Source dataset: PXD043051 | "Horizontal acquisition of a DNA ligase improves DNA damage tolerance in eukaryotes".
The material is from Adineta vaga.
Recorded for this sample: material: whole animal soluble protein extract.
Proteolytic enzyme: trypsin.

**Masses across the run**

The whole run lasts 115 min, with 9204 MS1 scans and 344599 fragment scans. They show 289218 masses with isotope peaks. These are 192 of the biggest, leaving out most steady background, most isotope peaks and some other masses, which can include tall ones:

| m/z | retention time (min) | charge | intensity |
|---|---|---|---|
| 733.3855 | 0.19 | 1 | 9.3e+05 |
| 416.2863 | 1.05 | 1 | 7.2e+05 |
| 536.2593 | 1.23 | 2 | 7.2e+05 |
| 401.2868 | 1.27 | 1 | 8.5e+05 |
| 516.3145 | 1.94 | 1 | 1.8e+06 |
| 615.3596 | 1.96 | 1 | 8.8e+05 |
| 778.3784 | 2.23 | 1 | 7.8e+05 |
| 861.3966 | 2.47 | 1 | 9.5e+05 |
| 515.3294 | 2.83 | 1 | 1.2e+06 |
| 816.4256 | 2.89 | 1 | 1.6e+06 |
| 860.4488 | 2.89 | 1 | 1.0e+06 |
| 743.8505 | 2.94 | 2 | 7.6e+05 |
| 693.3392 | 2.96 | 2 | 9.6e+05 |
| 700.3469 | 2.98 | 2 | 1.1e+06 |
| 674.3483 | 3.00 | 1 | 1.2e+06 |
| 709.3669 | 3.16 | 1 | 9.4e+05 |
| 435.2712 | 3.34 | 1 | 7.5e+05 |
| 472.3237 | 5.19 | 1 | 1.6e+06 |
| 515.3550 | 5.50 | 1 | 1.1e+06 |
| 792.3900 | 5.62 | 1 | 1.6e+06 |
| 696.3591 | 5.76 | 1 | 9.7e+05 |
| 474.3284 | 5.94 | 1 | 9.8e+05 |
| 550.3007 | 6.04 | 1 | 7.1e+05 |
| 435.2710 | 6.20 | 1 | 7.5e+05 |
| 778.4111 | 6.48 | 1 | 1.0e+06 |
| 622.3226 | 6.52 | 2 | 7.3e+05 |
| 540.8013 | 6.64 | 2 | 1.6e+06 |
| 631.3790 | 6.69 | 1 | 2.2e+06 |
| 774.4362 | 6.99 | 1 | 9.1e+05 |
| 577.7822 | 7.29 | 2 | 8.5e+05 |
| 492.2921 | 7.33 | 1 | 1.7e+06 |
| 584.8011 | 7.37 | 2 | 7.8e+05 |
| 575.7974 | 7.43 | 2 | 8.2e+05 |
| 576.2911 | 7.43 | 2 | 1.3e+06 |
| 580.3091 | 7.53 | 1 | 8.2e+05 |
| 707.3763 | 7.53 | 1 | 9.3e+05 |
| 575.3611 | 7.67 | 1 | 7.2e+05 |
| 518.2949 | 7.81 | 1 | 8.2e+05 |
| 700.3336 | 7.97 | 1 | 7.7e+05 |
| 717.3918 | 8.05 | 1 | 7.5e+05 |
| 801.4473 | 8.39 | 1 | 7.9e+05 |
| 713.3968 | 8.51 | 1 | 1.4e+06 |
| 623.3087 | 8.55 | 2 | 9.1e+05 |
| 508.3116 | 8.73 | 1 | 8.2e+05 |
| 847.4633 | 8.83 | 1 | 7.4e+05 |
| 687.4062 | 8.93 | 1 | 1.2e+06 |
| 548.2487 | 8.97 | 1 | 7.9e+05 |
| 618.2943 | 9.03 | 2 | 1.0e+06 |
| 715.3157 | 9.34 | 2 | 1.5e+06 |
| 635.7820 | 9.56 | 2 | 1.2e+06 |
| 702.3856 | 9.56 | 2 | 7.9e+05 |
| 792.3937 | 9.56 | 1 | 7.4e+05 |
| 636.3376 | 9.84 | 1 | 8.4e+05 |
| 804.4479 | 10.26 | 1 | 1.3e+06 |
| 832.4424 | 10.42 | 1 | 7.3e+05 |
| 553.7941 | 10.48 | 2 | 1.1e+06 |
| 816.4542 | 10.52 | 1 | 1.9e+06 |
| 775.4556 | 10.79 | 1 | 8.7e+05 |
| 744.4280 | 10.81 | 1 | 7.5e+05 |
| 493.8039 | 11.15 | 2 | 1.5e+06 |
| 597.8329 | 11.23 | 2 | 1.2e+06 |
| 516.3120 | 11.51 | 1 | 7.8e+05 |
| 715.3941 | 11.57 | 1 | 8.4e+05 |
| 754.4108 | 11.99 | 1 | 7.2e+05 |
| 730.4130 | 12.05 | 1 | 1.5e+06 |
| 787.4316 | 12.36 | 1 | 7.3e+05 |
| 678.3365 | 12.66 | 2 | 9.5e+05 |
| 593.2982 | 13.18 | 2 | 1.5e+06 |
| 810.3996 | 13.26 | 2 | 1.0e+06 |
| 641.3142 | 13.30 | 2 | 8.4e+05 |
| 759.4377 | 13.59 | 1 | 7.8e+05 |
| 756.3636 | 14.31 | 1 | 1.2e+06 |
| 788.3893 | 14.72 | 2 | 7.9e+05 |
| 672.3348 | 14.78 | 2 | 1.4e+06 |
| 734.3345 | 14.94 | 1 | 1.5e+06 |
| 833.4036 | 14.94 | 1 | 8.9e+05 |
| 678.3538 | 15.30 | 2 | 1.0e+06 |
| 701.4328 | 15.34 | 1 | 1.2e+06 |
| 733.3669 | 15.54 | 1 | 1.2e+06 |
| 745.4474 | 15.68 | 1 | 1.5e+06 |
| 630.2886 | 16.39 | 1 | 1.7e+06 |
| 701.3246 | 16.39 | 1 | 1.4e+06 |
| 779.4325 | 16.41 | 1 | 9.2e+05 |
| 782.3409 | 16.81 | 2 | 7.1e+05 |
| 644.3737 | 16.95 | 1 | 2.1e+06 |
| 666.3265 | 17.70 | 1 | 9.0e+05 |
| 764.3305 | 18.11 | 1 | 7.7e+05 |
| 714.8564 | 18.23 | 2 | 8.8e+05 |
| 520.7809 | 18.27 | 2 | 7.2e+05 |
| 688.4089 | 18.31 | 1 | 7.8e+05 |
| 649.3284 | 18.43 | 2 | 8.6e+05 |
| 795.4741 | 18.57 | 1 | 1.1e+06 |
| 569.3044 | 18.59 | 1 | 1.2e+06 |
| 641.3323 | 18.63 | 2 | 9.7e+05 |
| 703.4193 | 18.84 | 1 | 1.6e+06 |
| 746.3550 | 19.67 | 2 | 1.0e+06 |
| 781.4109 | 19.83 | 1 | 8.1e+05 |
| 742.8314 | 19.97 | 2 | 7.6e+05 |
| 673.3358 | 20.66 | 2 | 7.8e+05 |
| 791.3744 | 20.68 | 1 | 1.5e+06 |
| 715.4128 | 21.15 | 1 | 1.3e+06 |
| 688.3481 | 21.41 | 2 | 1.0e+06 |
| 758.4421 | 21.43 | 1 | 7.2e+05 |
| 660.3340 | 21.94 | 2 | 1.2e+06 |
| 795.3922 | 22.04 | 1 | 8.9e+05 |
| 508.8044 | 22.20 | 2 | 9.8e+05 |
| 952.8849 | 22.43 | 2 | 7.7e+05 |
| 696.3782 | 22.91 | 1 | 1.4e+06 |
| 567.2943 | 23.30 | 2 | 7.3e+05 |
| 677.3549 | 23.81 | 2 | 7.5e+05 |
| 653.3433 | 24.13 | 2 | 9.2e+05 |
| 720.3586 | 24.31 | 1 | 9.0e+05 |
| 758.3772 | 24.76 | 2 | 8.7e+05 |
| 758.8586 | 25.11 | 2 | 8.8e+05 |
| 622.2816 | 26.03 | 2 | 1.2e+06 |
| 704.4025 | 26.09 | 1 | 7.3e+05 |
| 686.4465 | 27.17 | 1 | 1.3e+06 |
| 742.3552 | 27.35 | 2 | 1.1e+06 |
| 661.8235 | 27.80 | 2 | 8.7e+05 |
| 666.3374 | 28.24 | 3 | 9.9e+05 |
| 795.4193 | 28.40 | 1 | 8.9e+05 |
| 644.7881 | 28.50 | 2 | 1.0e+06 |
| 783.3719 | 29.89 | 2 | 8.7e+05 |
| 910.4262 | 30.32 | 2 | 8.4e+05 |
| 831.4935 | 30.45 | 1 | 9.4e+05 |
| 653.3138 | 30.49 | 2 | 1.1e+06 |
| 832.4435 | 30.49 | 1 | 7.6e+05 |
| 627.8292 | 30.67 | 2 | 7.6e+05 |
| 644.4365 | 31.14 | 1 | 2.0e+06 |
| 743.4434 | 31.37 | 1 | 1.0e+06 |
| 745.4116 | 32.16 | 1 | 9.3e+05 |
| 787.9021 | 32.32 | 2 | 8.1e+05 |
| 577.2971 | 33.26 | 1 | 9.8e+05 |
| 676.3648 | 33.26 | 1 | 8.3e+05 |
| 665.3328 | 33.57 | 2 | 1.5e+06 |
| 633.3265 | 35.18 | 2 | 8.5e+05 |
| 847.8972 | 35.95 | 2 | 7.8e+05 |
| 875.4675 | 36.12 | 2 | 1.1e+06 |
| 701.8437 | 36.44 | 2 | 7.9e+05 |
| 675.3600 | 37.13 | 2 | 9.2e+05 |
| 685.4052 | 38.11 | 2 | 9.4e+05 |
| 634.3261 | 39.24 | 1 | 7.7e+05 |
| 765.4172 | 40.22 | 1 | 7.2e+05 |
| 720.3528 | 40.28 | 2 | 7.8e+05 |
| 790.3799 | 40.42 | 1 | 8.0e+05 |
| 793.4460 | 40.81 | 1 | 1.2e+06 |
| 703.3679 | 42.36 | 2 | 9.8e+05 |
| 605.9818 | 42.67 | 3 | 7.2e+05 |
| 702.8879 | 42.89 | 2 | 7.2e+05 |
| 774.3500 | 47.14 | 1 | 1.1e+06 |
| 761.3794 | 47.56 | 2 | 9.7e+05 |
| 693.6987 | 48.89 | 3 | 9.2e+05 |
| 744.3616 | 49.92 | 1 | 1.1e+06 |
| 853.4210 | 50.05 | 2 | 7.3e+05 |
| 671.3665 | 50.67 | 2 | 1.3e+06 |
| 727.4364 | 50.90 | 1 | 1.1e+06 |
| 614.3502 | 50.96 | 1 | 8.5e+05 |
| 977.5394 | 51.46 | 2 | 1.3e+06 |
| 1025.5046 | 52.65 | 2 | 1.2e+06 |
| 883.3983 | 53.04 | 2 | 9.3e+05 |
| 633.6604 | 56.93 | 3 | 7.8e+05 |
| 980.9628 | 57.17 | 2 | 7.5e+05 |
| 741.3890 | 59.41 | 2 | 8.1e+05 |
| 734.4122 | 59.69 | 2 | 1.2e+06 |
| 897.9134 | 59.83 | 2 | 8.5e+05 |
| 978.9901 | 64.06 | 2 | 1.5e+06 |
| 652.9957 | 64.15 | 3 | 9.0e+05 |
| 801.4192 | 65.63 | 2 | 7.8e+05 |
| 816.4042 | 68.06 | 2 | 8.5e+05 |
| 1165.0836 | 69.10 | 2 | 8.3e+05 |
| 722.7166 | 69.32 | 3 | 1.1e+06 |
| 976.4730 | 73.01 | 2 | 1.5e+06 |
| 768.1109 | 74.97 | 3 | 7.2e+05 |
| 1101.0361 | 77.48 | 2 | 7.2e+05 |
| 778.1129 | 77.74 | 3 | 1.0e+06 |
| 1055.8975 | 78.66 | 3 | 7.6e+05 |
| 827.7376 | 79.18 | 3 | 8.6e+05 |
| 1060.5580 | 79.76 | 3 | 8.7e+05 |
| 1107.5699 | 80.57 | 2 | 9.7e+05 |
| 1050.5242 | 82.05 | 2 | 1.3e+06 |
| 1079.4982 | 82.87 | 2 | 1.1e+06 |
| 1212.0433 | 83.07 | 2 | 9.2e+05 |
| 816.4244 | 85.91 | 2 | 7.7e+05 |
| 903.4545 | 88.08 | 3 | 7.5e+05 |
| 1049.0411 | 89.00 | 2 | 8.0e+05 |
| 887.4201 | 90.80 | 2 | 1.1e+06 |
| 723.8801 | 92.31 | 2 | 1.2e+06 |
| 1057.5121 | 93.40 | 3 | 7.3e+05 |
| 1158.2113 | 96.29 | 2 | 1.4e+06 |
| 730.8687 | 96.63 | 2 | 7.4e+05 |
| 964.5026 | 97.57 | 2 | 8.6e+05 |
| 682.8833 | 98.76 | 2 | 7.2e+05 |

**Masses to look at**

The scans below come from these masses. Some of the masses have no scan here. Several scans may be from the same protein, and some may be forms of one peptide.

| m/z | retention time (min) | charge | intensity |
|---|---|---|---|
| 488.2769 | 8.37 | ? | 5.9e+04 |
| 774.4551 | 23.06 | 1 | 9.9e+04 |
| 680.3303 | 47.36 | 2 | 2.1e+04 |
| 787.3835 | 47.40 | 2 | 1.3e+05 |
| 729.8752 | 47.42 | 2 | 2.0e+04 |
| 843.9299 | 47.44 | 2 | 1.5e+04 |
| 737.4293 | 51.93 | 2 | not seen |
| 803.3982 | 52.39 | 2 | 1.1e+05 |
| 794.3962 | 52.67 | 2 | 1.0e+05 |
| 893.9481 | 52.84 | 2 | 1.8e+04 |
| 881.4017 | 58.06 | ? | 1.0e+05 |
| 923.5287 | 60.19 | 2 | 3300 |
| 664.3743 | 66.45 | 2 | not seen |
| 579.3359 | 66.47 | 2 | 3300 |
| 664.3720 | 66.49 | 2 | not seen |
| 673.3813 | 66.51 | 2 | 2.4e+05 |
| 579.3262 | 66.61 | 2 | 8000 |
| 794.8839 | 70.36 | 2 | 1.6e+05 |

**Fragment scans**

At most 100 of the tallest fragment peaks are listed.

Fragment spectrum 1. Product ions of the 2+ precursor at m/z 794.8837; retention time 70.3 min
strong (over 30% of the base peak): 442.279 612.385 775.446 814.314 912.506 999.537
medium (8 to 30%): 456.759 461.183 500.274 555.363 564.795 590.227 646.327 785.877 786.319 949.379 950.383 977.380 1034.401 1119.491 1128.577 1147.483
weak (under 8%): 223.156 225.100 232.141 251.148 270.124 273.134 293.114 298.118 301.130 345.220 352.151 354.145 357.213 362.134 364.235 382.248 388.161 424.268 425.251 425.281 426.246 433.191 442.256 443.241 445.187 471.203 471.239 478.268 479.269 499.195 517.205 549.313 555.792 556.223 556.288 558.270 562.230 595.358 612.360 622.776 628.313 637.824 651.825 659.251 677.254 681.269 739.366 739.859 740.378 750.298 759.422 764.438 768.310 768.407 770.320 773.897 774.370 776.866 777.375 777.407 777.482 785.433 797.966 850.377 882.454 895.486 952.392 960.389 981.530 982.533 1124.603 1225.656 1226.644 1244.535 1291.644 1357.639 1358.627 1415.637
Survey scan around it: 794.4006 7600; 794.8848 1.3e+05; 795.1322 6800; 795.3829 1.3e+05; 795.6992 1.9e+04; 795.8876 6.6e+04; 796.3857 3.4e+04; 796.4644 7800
Annotated peaks: int. SH 225.100, y2 232.141, a2 270.124, int. HY-CO 273.134, int. YE 293.114, b2 298.118, int. HY 301.130, y3 345.220, int. SHY 388.161, y4-H2O 424.268, y4-NH3 425.251, a3 433.191, y4 442.279, int. SHYG 445.187, y8++ 456.759, b3 461.183, int. HYGL 471.239, y9++ 500.274, int. YESH 517.205, y5 555.363, y10-H2O++ 555.792, y10-NH3++ 556.288, a4 562.230, y10++ 564.795, b4 590.227, y6-NH3 595.358, y6 612.385, b10++ 622.776, y11++ 646.327, b5-H2O 659.251, b5 677.254, y12++ 739.366, y7 775.446, precursor-H2O++ 785.877, a6 786.319, b6 814.314, y8-NH3 895.486, y8 912.506, a7 949.379, a7 isotope 950.383, b7 977.380, y9-H2O 981.530, y9 999.537, b8 1034.401, a9 1119.491, y10 1128.577, b9 1147.483, b10 1244.535, y11 1291.644, b11 1357.639
Ranking:
1) [-17.0265]-QWYESHYGLPLGR | secure
Source protein: 40S ribosomal protein S8 (EDS130_LOCUS31768, A0A815FG25, Adineta ricciae)

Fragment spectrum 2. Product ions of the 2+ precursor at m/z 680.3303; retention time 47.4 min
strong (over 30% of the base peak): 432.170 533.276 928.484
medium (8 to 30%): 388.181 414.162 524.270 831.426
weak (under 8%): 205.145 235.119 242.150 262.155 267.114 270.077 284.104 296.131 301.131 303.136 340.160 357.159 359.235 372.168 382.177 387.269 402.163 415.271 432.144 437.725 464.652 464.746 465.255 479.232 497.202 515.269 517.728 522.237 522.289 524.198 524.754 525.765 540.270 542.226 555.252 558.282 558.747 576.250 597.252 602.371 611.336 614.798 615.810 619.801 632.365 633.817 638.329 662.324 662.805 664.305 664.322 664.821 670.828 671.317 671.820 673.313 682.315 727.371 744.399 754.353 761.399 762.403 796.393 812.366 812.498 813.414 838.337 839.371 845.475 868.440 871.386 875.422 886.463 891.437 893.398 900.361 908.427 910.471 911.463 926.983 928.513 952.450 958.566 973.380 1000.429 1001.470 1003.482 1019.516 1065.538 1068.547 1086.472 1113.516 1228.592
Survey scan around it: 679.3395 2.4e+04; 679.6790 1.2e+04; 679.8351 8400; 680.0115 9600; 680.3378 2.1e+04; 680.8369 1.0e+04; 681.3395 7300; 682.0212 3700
Annotated peaks: int. HP 235.119, a2 267.114, int. YH 301.131, y3 387.269, b3-H2O 414.162, b3 432.170, y8++ 464.746, y9-H2O++ 524.270, y9-NH3++ 524.754, y9++ 533.276, y10++ 614.798, precursor-H2O++ 671.317, precursor-NH3++ 671.820, y6-NH3 727.371, y6 744.399, y7-H2O 813.414, y7 831.426, y8-H2O 910.471, y8-NH3 911.463, y8 928.484, b8 973.380, y9 1065.538, b9 1086.472, y10 1228.592
Ranking:
1) MYHPSNNELVR | secure
Source protein: 40S ribosomal protein S8 (EDS130_LOCUS31768, A0A815FG25, Adineta ricciae)

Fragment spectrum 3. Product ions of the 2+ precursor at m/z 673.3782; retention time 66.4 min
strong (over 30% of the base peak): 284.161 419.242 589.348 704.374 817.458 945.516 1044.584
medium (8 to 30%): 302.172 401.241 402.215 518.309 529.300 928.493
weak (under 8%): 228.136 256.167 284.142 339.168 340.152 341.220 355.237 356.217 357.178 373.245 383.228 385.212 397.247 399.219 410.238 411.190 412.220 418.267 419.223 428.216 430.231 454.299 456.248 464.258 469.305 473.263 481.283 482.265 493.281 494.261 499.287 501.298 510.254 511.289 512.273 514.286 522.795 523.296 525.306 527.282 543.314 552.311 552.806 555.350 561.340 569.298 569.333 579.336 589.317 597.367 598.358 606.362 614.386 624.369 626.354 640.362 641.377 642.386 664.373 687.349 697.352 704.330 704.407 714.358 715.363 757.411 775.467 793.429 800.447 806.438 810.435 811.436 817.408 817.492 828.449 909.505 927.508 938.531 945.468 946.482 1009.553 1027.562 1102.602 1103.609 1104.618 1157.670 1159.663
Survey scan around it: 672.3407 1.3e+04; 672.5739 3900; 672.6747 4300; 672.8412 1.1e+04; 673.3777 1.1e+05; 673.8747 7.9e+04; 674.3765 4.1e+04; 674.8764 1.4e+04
Annotated peaks: int. VQ 228.136, b3-H2O 284.161, b3 302.172, int. IVQ 341.220, int. QID 357.178, a4 373.245, b4-H2O 383.228, b4 401.241, y3-NH3 402.215, y3 419.242, int. QIDA 428.216, int. VQID 456.248, y8-H2O++ 464.258, y8++ 473.263, b5-H2O 511.289, b5-NH3 512.273, y9-NH3++ 514.286, y4 518.309, y9++ 522.795, y9++ isotope 523.296, b5 529.300, y10++ 579.336, y5 589.348, a6 614.386, b6-H2O 624.369, b6 642.386, precursor-H2O++ 664.373, y6-NH3 687.349, y6 704.374, b7 757.411, b8-H2O 810.435, y7 817.458, b8 828.449, b9-H2O 909.505, b9 927.508, y8-NH3 928.493, y8 945.516, y9-NH3 1027.562, y9 1044.584, y10 1157.670
Ranking:
1) STIVQIDAVPFR | secure
Source protein: 40S ribosomal protein S8 (EDS130_LOCUS31768, A0A815FG25, Adineta ricciae)

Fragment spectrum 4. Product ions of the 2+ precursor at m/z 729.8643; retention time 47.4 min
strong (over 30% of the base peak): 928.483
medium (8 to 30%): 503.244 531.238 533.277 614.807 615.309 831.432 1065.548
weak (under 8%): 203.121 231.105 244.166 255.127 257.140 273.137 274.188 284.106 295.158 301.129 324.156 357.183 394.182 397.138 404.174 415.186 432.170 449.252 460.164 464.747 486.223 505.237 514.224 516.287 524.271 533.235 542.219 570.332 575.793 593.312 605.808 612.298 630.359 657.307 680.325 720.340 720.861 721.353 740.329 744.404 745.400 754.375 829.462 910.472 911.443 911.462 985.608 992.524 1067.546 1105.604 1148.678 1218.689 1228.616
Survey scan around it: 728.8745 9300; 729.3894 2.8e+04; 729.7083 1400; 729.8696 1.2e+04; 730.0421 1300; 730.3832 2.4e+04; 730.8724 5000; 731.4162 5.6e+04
Compared with scan 2, the neutral mass is about 99.07 Da heavier. Shared peaks include scan 2's y6, y7, y8, y8++, y9, y9++, y10 and y10++. Shifted by that mass: that scan's b3 to 531.238 (b4 here).
Annotated peaks: a2 203.121, int. YH-CO 273.137, y2 274.188, int. YH 301.129, b3 394.182, b7++ 415.186, int. MYH 432.170, y8++ 464.747, a4 503.244, y9-H2O++ 524.271, b4 531.238, y9++ 533.277, int. PSNNE 542.219, y10-H2O++ 605.808, y10++ 614.807, y10++ isotope 615.309, y5 630.359, y11++ 680.325, precursor-H2O++ 720.861, precursor-NH3++ 721.353, y6 744.404, y7 831.432, y8-H2O 910.472, y8-NH3 911.462, y8 928.483, y9 1065.548, y10 1228.616
Ranking:
1) VMYHPSNNELVR | secure
Source protein: 40S ribosomal protein S8 (EDS130_LOCUS31768, A0A815FG25, Adineta ricciae)

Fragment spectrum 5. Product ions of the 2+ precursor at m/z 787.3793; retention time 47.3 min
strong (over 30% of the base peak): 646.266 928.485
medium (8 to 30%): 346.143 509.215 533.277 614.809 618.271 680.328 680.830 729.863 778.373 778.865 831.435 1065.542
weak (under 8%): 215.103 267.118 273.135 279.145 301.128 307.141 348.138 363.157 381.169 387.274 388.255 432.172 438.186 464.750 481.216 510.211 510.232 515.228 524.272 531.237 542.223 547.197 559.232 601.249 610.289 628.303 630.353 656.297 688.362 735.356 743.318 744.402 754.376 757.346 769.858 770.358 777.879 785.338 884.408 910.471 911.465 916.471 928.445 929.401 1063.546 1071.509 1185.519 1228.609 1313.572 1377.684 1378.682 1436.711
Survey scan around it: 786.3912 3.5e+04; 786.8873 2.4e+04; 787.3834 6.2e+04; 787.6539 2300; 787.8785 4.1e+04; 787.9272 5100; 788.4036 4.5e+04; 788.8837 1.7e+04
Compared with scan 4, this peptide measures about 115.03 Da heavier. Recurring here: that scan's y7, y8, y8++, y9, y9++, y10, y10++ and y11++. Shifted by that mass: scan 4's b4 to 646.266 (b5 here).
Annotated peaks: b2 215.103, int. YH-CO 273.135, int. YH 301.128, b3 346.143, b6-H2O++ 363.157, y3 387.274, int. MYH 432.172, y8++ 464.750, y9-H2O++ 524.272, int. VMYH 531.237, y9++ 533.277, int. PSNNE 542.223, y10++ 614.809, a5 618.271, y5 630.353, b5 646.266, y11++ 680.328, y11++ isotope 680.830, y12++ 729.863, b6 743.318, y6 744.402, precursor-H2O++ 778.373, precursor-NH3++ 778.865, y7 831.435, y8-H2O 910.471, y8-NH3 911.465, y8 928.485, y9 1065.542, y10 1228.609
Ranking:
1) DVMYHPSNNELVR | secure
Source protein: 40S ribosomal protein S8 (EDS130_LOCUS31768, A0A815FG25, Adineta ricciae)

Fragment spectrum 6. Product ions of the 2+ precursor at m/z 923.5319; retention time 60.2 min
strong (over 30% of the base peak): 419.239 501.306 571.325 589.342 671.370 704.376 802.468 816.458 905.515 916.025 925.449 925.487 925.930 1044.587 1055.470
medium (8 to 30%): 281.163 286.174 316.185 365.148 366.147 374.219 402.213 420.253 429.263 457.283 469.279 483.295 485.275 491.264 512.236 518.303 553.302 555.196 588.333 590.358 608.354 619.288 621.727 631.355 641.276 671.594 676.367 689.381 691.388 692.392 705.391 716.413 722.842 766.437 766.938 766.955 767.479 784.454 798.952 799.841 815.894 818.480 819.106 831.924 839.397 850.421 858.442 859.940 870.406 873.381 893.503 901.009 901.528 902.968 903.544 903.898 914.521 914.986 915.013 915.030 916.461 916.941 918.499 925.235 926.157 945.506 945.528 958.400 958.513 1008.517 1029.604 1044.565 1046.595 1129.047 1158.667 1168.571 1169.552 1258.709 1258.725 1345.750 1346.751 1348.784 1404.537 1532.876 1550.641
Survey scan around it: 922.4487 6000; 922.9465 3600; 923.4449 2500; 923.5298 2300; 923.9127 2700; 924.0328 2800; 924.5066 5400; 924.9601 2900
Compared with scan 3, this peptide measures about 500.31 Da heavier. The peaks in common include that scan's y3, y4, y5, y6, y8 and y9. Shifted by that mass: that scan's b3 to 802.468 (b7 here), b4 to 901.528 (b8 here), b5 to 1029.604 (b9 here).
Annotated peaks: b3 316.185, y3-NH3 402.213, y3 419.239, b4-H2O 483.295, b4 501.306, y4 518.303, b5 588.333, y5 589.342, b6-H2O 671.370, b6 689.381, y6 704.376, b13-H2O++ 705.391, b7-H2O 784.454, b7 802.468, y14++ 816.458, b8 901.528, precursor-H2O++ 914.521, precursor-NH3++ 915.013, precursor-H2O++ isotope 915.030, y8 945.506, b9 1029.604, y9 1044.587, y11 1258.709, y12 1345.750, y12 isotope 1346.751
Ranking:
1) TLTK[+57.0215]STIVQIDAVPFR | probable
Source protein: 40S ribosomal protein S8 (EDS130_LOCUS31768, A0A815FG25, Adineta ricciae)

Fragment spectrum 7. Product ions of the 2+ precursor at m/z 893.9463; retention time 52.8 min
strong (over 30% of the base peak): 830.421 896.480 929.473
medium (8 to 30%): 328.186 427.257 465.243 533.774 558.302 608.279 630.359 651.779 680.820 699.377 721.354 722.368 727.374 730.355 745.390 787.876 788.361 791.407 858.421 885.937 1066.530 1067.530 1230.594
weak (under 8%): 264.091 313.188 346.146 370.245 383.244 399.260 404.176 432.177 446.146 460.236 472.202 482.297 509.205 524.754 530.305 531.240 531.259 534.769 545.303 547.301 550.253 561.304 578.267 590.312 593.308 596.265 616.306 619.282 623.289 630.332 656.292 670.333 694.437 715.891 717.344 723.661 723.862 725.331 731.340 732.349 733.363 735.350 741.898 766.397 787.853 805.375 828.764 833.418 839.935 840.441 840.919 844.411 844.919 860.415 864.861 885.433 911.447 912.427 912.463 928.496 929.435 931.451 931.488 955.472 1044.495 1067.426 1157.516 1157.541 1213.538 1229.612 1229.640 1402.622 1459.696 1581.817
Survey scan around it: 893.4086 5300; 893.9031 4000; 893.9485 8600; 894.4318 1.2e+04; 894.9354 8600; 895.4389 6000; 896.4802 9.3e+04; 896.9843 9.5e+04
Annotated peaks: b3 328.186, int. DVM 346.146, y3-NH3 370.245, a4 399.260, b4 427.257, y8++ 465.243, int. N[+0.9840]NEL 472.202, int. DVMY 509.205, y9-H2O++ 524.754, a5 530.305, int. VMYH 531.240, y9++ 533.774, b5 558.302, y5 630.359, int. PSN[+0.9840]NEL 656.292, y11++ 680.820, b6 721.354, y6-H2O 727.374, y12++ 730.355, y6 745.390, y13++ 787.876, a7 830.421, y14++ 844.411, b7 858.421, precursor-NH3++ 885.433, y8-H2O 911.447, y8-NH3 912.427, y8 929.473, b8 955.472, y9 1066.530, y9 isotope 1067.530, b10 1157.541, y10 1229.612, y12 1459.696
Ranking:
1) VIDVMYHPSN[+0.9840]NELVR | secure
Source protein: 40S ribosomal protein S8 (EDS130_LOCUS31768, A0A815FG25, Adineta ricciae)

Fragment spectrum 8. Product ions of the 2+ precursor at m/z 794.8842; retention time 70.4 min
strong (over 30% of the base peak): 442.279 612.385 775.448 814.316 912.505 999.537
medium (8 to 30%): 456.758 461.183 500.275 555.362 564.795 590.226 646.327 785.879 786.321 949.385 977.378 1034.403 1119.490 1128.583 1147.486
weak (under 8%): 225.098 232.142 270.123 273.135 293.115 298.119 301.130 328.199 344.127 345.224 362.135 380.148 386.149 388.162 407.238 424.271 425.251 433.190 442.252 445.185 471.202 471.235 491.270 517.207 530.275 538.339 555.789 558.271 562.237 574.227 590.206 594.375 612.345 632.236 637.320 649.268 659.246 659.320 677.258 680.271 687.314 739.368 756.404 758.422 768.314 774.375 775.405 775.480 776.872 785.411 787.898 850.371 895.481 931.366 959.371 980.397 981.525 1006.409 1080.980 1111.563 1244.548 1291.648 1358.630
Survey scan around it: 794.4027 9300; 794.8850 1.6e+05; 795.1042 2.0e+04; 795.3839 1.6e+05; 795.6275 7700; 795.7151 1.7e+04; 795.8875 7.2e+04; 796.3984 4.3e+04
The same precursor as scan 1 and at about the same time. Shared peaks include that scan's y8++, y9, y9++, y10, y10++, y11, y11++ and y12++.
Annotated peaks: int. SH 225.098, y2 232.142, a2 270.123, int. HY-CO 273.135, int. YE 293.115, b2 298.119, int. HY 301.130, y3-NH3 328.199, y3 345.224, int. YES-H2O 362.135, int. YES 380.148, int. SHY 388.162, y4-H2O 424.271, y4-NH3 425.251, a3 433.190, y4 442.279, int. SHYG 445.185, y8++ 456.758, b3 461.183, int. HYGL 471.235, y9-H2O++ 491.270, y9++ 500.275, int. YESH 517.207, y5-NH3 538.339, y5 555.362, y10-H2O++ 555.789, y10++ 564.795, b4 590.226, y6 612.385, y11-H2O++ 637.320, y11++ 646.327, b5-H2O 659.246, b5 677.258, y12++ 739.368, y7-NH3 758.422, y7 775.448, precursor-H2O++ 785.879, a6 786.321, b6 814.316, y8-NH3 895.481, y8 912.505, a7 949.385, b7-H2O 959.371, b7 977.378, y9-H2O 981.525, y9 999.537, a8 1006.409, b8 1034.403, y10-NH3 1111.563, a9 1119.490, y10 1128.583, b9 1147.486, b10 1244.548, y11 1291.648
Ranking:
1) [-17.0265]-QWYESHYGLPLGR | secure
Source protein: 40S ribosomal protein S8 (EDS130_LOCUS31768, A0A815FG25, Adineta ricciae)

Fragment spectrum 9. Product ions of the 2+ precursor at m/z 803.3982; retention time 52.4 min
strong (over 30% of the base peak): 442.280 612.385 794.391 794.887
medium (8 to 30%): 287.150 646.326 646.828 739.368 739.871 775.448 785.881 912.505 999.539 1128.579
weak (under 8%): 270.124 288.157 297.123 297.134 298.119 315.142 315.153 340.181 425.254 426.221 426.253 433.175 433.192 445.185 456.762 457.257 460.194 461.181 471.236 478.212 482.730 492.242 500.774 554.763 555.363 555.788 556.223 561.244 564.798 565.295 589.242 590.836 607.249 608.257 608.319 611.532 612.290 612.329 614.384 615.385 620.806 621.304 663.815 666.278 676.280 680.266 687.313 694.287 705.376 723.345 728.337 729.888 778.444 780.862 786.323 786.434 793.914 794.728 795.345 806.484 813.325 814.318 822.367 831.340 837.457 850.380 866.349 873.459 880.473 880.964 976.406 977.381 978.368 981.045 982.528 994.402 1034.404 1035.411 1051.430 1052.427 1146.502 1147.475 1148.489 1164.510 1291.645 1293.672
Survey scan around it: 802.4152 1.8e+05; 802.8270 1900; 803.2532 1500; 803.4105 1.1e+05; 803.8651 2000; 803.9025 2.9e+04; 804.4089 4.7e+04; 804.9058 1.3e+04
Compared with scan 8, the neutral mass is about 17.03 Da heavier. Shared peaks include that scan's y8, y8++, y9, y10, y10++, y11, y11++ and y12++. Moved by the same mass: scan 8's b2 to 315.142, b3 to 478.212, b4 to 607.249, b5 to 694.287, b6 to 831.340.
Annotated peaks: a2 287.150, b2-H2O 297.134, b2-NH3 298.119, b2 315.142, y4-NH3 425.254, y4 442.280, int. SHYG 445.185, y8++ 456.762, b3-H2O 460.194, b3-NH3 461.181, int. HYGL 471.236, b3 478.212, y5 555.363, y10-H2O++ 555.788, y10++ 564.798, y10++ isotope 565.295, b4-H2O 589.242, b4 607.249, y6 612.385, y11++ 646.326, y11++ isotope 646.828, b5-H2O 676.280, b5 694.287, y12++ 739.368, y12++ isotope 739.871, y7 775.448, precursor-H2O++ 794.391, precursor-NH3++ 794.887, b6-H2O 813.325, b6-NH3 814.318, b6 831.340, y8 912.505, b7-H2O 976.406, b7-NH3 977.381, y9-NH3 982.528, b7 994.402, y9 999.539, b8-NH3 1034.404, b8 1051.430, b8 isotope 1052.427, y10 1128.579, b9-H2O 1146.502, b9-NH3 1147.475, b9 1164.510, y11 1291.645
Ranking:
1) QWYESHYGLPLGR | secure
Source protein: 40S ribosomal protein S8 (EDS130_LOCUS31768, A0A815FG25, Adineta ricciae)

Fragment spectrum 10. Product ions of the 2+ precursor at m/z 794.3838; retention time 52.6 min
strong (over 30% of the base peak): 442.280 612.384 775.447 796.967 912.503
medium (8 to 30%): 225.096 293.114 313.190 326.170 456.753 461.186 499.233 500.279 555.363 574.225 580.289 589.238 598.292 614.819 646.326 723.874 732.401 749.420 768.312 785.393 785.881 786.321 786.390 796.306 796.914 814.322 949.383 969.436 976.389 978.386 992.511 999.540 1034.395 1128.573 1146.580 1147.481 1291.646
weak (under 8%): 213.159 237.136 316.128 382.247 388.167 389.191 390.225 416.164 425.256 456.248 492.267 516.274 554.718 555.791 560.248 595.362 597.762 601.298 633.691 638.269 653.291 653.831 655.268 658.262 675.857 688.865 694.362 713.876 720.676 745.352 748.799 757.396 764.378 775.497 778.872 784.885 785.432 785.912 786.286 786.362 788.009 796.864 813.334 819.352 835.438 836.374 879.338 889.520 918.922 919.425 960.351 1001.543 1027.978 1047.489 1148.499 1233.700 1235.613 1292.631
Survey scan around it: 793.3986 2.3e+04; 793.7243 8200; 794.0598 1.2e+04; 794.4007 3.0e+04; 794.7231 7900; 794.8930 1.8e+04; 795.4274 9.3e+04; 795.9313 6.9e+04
Annotated peaks: no ion series assigned
Ranking: no reliable match

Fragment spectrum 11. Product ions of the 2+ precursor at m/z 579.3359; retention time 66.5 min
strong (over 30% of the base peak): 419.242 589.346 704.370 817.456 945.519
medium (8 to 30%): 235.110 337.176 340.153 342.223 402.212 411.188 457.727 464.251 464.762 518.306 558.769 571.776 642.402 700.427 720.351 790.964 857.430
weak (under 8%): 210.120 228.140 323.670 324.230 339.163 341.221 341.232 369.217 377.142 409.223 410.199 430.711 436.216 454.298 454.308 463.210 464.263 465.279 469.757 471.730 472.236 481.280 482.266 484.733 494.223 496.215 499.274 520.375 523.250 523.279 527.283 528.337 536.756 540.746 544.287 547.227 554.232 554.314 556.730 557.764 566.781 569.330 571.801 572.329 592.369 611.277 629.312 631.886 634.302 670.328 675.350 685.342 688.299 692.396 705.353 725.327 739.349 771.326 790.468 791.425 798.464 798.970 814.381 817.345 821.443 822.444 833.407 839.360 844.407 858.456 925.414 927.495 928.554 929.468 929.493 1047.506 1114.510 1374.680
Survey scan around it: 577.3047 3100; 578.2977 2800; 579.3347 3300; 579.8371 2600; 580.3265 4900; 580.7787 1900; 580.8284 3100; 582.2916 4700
Against scan 3, the neutral mass is about 188.08 Da lighter. Recurring here: that scan's y3, y4, y5, y6, y7 and y8. Moved by the same mass: scan 3's b5 to 341.221 (b3 here), b6 to 454.298 (b4 here), b7 to 569.330 (b5 here).
Annotated peaks: b3 341.221, y3-NH3 402.212, y3 419.242, b4 454.298, y8-H2O++ 464.251, y4 518.306, b5 569.330, y5-NH3 572.329, y5 589.346, y6 704.370, y7 817.456, y8-H2O 927.495, y8 945.519
Ranking:
1) IVQIDAVPFR | secure
Source protein: 40S ribosomal protein S8 (EDS130_LOCUS31768, A0A815FG25, Adineta ricciae)

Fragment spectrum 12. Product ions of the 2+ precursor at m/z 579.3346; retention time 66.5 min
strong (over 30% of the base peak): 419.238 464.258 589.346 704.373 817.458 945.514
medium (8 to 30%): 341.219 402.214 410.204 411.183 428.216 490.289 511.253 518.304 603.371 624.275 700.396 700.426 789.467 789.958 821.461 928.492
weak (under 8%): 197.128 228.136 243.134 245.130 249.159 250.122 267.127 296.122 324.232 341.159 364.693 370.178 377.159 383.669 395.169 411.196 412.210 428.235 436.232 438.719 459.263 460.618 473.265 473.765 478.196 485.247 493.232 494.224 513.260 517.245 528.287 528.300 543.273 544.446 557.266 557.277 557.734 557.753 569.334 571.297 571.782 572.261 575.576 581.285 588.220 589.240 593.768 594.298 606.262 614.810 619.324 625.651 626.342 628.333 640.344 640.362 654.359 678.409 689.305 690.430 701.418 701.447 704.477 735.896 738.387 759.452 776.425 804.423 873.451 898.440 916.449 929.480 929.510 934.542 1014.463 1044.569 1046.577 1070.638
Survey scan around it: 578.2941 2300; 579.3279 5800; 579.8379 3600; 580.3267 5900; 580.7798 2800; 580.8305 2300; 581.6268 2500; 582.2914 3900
The same precursor as scan 11 and at about the same time. The peaks in common include that scan's b3, b5, y3, y4, y5, y6, y7 and y8.
Annotated peaks: int. VP 197.128, int. VQ 228.136, int. PF 245.130, b3 341.219, y3-NH3 402.214, y3 419.238, int. QIDA 428.216, y8-H2O++ 464.258, y8++ 473.265, y4 518.304, b5 569.334, y5 589.346, b6 640.362, y6 704.373, y7 817.458, y8-NH3 928.492, y8 945.514, y9 1044.569
Ranking:
1) IVQIDAVPFR | secure
Source protein: 40S ribosomal protein S8 (EDS130_LOCUS31768, A0A815FG25, Adineta ricciae)

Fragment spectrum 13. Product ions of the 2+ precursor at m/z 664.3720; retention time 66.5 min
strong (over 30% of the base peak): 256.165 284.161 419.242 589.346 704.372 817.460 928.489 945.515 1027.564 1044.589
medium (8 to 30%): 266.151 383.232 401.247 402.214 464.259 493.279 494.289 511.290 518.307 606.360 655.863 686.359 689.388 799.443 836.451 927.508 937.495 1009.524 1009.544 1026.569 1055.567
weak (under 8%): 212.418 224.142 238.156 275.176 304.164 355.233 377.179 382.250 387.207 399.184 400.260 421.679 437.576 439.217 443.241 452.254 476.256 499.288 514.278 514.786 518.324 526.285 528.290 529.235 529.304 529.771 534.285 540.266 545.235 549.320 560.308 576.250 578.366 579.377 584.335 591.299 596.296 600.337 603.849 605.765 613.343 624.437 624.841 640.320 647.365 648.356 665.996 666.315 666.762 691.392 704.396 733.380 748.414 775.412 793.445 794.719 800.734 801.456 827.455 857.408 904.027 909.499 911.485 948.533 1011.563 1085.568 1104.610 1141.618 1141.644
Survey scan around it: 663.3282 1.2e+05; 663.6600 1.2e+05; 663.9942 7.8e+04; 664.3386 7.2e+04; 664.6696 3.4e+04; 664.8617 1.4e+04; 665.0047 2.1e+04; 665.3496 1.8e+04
Relative to scan 3, the neutral mass is about 18.01 Da lighter. Shared peaks include scan 3's y3, y4, y5, y6, y7, y8 and y9. Moved by the same mass: scan 3's b3 to 284.161, b4 to 383.232, b5 to 511.290, b9 to 909.499.
Annotated peaks: a3 256.165, b3-H2O 266.151, b3 284.161, a4 355.233, b4 383.232, y3-NH3 402.214, y3 419.242, y8-H2O++ 464.259, b5-H2O 493.279, b5 511.290, y9-NH3++ 514.278, y4 518.307, y5 589.346, b6-H2O 606.360, precursor-NH3++ 655.863, y6-H2O 686.359, y6 704.372, y7-H2O 799.443, y7 817.460, b9 909.499, y8-H2O 927.508, y8-NH3 928.489, y8 945.515, y9-H2O 1026.569, y9-NH3 1027.564, y9 1044.589
Ranking:
1) ST[-18.0106]IVQIDAVPFR | uncertain
2) S[-18.0106]TIVQIDAVPFR | uncertain
Source protein: 40S ribosomal protein S8 (EDS130_LOCUS31768, A0A815FG25, Adineta ricciae)

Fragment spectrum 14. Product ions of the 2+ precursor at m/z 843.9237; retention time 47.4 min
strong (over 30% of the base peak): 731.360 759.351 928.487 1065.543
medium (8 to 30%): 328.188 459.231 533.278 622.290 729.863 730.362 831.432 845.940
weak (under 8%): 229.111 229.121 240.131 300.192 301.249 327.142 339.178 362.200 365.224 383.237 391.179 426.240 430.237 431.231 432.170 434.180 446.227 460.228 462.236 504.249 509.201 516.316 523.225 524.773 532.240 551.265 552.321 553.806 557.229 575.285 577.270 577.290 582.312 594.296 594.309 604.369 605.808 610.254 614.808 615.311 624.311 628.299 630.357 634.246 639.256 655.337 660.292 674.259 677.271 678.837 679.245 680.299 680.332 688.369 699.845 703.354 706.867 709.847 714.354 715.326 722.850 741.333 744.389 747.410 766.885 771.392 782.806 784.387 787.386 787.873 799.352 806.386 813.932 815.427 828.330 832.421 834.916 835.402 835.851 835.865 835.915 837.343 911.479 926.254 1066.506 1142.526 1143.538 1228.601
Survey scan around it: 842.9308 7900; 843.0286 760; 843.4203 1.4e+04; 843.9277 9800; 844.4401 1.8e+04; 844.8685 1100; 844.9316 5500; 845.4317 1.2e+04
Compared with scan 5, this peptide measures about 113.09 Da heavier. The peaks in common include that scan's y7, y8, y9, y9++, y10, y10++, y11++ and y12++. Shifted by that mass: that scan's b2 to 328.188 (b3 here), b3 to 459.231 (b4 here), b5 to 759.351 (b6 here).
Annotated peaks: b2 229.121, a3 300.192, b3 328.188, a4 431.231, int. MYH 432.170, b4 459.231, y4 516.316, y9++ 533.278, a5 594.296, y10-H2O++ 605.808, y10++ 614.808, y10++ isotope 615.311, b5 622.290, y5 630.357, y11++ 680.332, y12++ 729.863, y12++ isotope 730.362, a6 731.360, b6-H2O 741.333, y6 744.389, b6 759.351, y13++ 787.386, y7 831.432, precursor-H2O++ 834.916, precursor-NH3++ 835.402, y8 928.487, y9 1065.543, y10 1228.601
Ranking:
1) IDVMYHPSNNELVR | secure
Source protein: 40S ribosomal protein S8 (EDS130_LOCUS31768, A0A815FG25, Adineta ricciae)

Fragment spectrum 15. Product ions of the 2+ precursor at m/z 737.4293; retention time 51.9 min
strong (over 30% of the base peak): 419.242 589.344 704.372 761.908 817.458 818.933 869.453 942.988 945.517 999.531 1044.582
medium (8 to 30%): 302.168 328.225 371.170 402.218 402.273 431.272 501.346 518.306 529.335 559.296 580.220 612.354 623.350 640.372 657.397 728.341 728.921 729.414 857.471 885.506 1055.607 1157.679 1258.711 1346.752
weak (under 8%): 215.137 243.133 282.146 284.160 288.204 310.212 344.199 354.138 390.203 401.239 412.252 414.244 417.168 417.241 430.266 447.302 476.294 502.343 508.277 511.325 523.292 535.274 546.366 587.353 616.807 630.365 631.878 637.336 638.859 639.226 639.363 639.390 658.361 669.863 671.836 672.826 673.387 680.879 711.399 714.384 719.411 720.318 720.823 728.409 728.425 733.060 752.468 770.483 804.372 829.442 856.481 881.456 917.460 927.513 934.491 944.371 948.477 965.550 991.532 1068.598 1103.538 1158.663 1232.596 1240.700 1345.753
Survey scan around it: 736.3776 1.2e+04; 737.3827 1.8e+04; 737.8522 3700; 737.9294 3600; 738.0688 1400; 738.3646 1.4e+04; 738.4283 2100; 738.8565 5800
Against scan 3, the neutral mass is about 128.10 Da heavier. The peaks in common include that scan's y3, y4, y5, y6, y7, y8, y9 and y10. Shifted by that mass: scan 3's b3 to 430.266 (b4 here), b4 to 529.335 (b5 here), b5 to 657.397 (b6 here), b6 to 770.483 (b7 here), b7 to 885.506 (b8 here).
Annotated peaks: int. VPF 344.199, int. STIV 401.239, y3-NH3 402.218, a4 402.273, b4-H2O 412.252, y3 419.242, b4 430.266, b5-H2O 511.325, y4 518.306, b5 529.335, y5 589.344, b6-H2O 639.390, b6-NH3 640.372, b6 657.397, y12++ 673.387, y6 704.372, precursor-H2O++ 728.425, precursor-NH3++ 728.921, b7-H2O 752.468, b7 770.483, y7 817.458, b8 885.506, y8-H2O 927.513, y8 945.517, y9 1044.582, b10 1055.607, y10 1157.679, y11-H2O 1240.700, y11 1258.711, y12 1345.753, y12 isotope 1346.752
Ranking:
1) KSTIVQIDAVPFR | secure
Source protein: 40S ribosomal protein S8 (EDS130_LOCUS31768, A0A815FG25, Adineta ricciae)

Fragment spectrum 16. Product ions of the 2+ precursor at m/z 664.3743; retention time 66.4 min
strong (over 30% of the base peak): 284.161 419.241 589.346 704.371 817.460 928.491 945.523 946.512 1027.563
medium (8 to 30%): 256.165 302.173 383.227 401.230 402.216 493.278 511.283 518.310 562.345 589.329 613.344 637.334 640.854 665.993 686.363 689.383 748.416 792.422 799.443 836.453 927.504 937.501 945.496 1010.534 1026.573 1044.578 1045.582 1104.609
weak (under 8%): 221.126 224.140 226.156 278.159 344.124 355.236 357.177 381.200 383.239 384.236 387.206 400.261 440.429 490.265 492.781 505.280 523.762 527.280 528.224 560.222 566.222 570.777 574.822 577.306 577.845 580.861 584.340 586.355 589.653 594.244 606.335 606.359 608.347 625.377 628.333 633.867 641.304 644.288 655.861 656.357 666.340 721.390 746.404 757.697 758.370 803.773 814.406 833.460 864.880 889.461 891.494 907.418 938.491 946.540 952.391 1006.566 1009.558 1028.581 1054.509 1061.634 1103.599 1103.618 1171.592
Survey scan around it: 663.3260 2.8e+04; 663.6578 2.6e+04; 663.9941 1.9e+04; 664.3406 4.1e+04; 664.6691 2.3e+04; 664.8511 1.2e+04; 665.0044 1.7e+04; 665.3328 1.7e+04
Annotated peaks: a3 256.165, b3 284.161, a4 355.236, int. QID 357.177, b4 383.227, y3-H2O 401.230, y3-NH3 402.216, y3 419.241, b5-H2O 493.278, b5 511.283, y4 518.310, y5 589.346, b6-H2O 606.359, precursor-NH3++ 655.861, precursor-NH3++ isotope 656.357, y6-H2O 686.363, y6 704.371, b7-H2O 721.390, b8-H2O 792.422, y7-H2O 799.443, y7 817.460, b9-H2O 891.494, y8-H2O 927.504, y8-NH3 928.491, y8 945.523, b10 1006.566, y9-H2O 1026.573, y9-NH3 1027.563, y9 1044.578, y9 isotope 1045.582
Ranking:
1) ST[-18.0106]IVQIDAVPFR | uncertain
2) S[-18.0106]TIVQIDAVPFR | outside chance
Source protein: 40S ribosomal protein S8 (EDS130_LOCUS31768, A0A815FG25, Adineta ricciae), if the peptide is right

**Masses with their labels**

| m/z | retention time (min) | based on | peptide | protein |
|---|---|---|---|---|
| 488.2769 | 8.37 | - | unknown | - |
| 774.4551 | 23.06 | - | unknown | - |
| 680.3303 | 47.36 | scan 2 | MYHPSNNELVR | 40S ribosomal protein S8 (A0A815FG25) |
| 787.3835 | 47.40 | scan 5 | DVMYHPSNNELVR | 40S ribosomal protein S8 (A0A815FG25) |
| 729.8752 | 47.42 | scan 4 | VMYHPSNNELVR | 40S ribosomal protein S8 (A0A815FG25) |
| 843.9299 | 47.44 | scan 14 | IDVMYHPSNNELVR | 40S ribosomal protein S8 (A0A815FG25) |
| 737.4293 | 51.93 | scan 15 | KSTIVQIDAVPFR | 40S ribosomal protein S8 (A0A815FG25) |
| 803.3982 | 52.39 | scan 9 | QWYESHYGLPLGR | 40S ribosomal protein S8 (A0A815FG25) |
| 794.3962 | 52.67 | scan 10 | unknown | - |
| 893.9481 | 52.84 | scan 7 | VIDVMYHPSN[+0.9840]NELVR | 40S ribosomal protein S8 (A0A815FG25) |
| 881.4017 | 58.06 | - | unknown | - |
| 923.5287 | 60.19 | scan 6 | TLTK[+57.0215]STIVQIDAVPFR | 40S ribosomal protein S8 (A0A815FG25) |
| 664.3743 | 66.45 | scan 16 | ST[-18.0106]IVQIDAVPFR (only a guess) | 40S ribosomal protein S8 (A0A815FG25), if the peptide is right |
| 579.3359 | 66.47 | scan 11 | IVQIDAVPFR | 40S ribosomal protein S8 (A0A815FG25) |
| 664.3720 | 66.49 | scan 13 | ST[-18.0106]IVQIDAVPFR (site uncertain) | 40S ribosomal protein S8 (A0A815FG25) |
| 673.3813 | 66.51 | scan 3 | STIVQIDAVPFR | 40S ribosomal protein S8 (A0A815FG25) |
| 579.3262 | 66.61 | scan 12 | IVQIDAVPFR | 40S ribosomal protein S8 (A0A815FG25) |
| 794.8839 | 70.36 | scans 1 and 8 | [-17.0265]-QWYESHYGLPLGR | 40S ribosomal protein S8 (A0A815FG25) |

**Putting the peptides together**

- Scans 1, 2, 3, 4, 5, 6, 7, 8, 9, 11, 12, 13, 14 and 15: 10 peptides of 40S ribosomal protein S8 (EDS130_LOCUS31768, A0A815FG25, Adineta ricciae). These scans cover residues 78-92 and 95-123 of its 208 residues. Scan 16 may belong here too.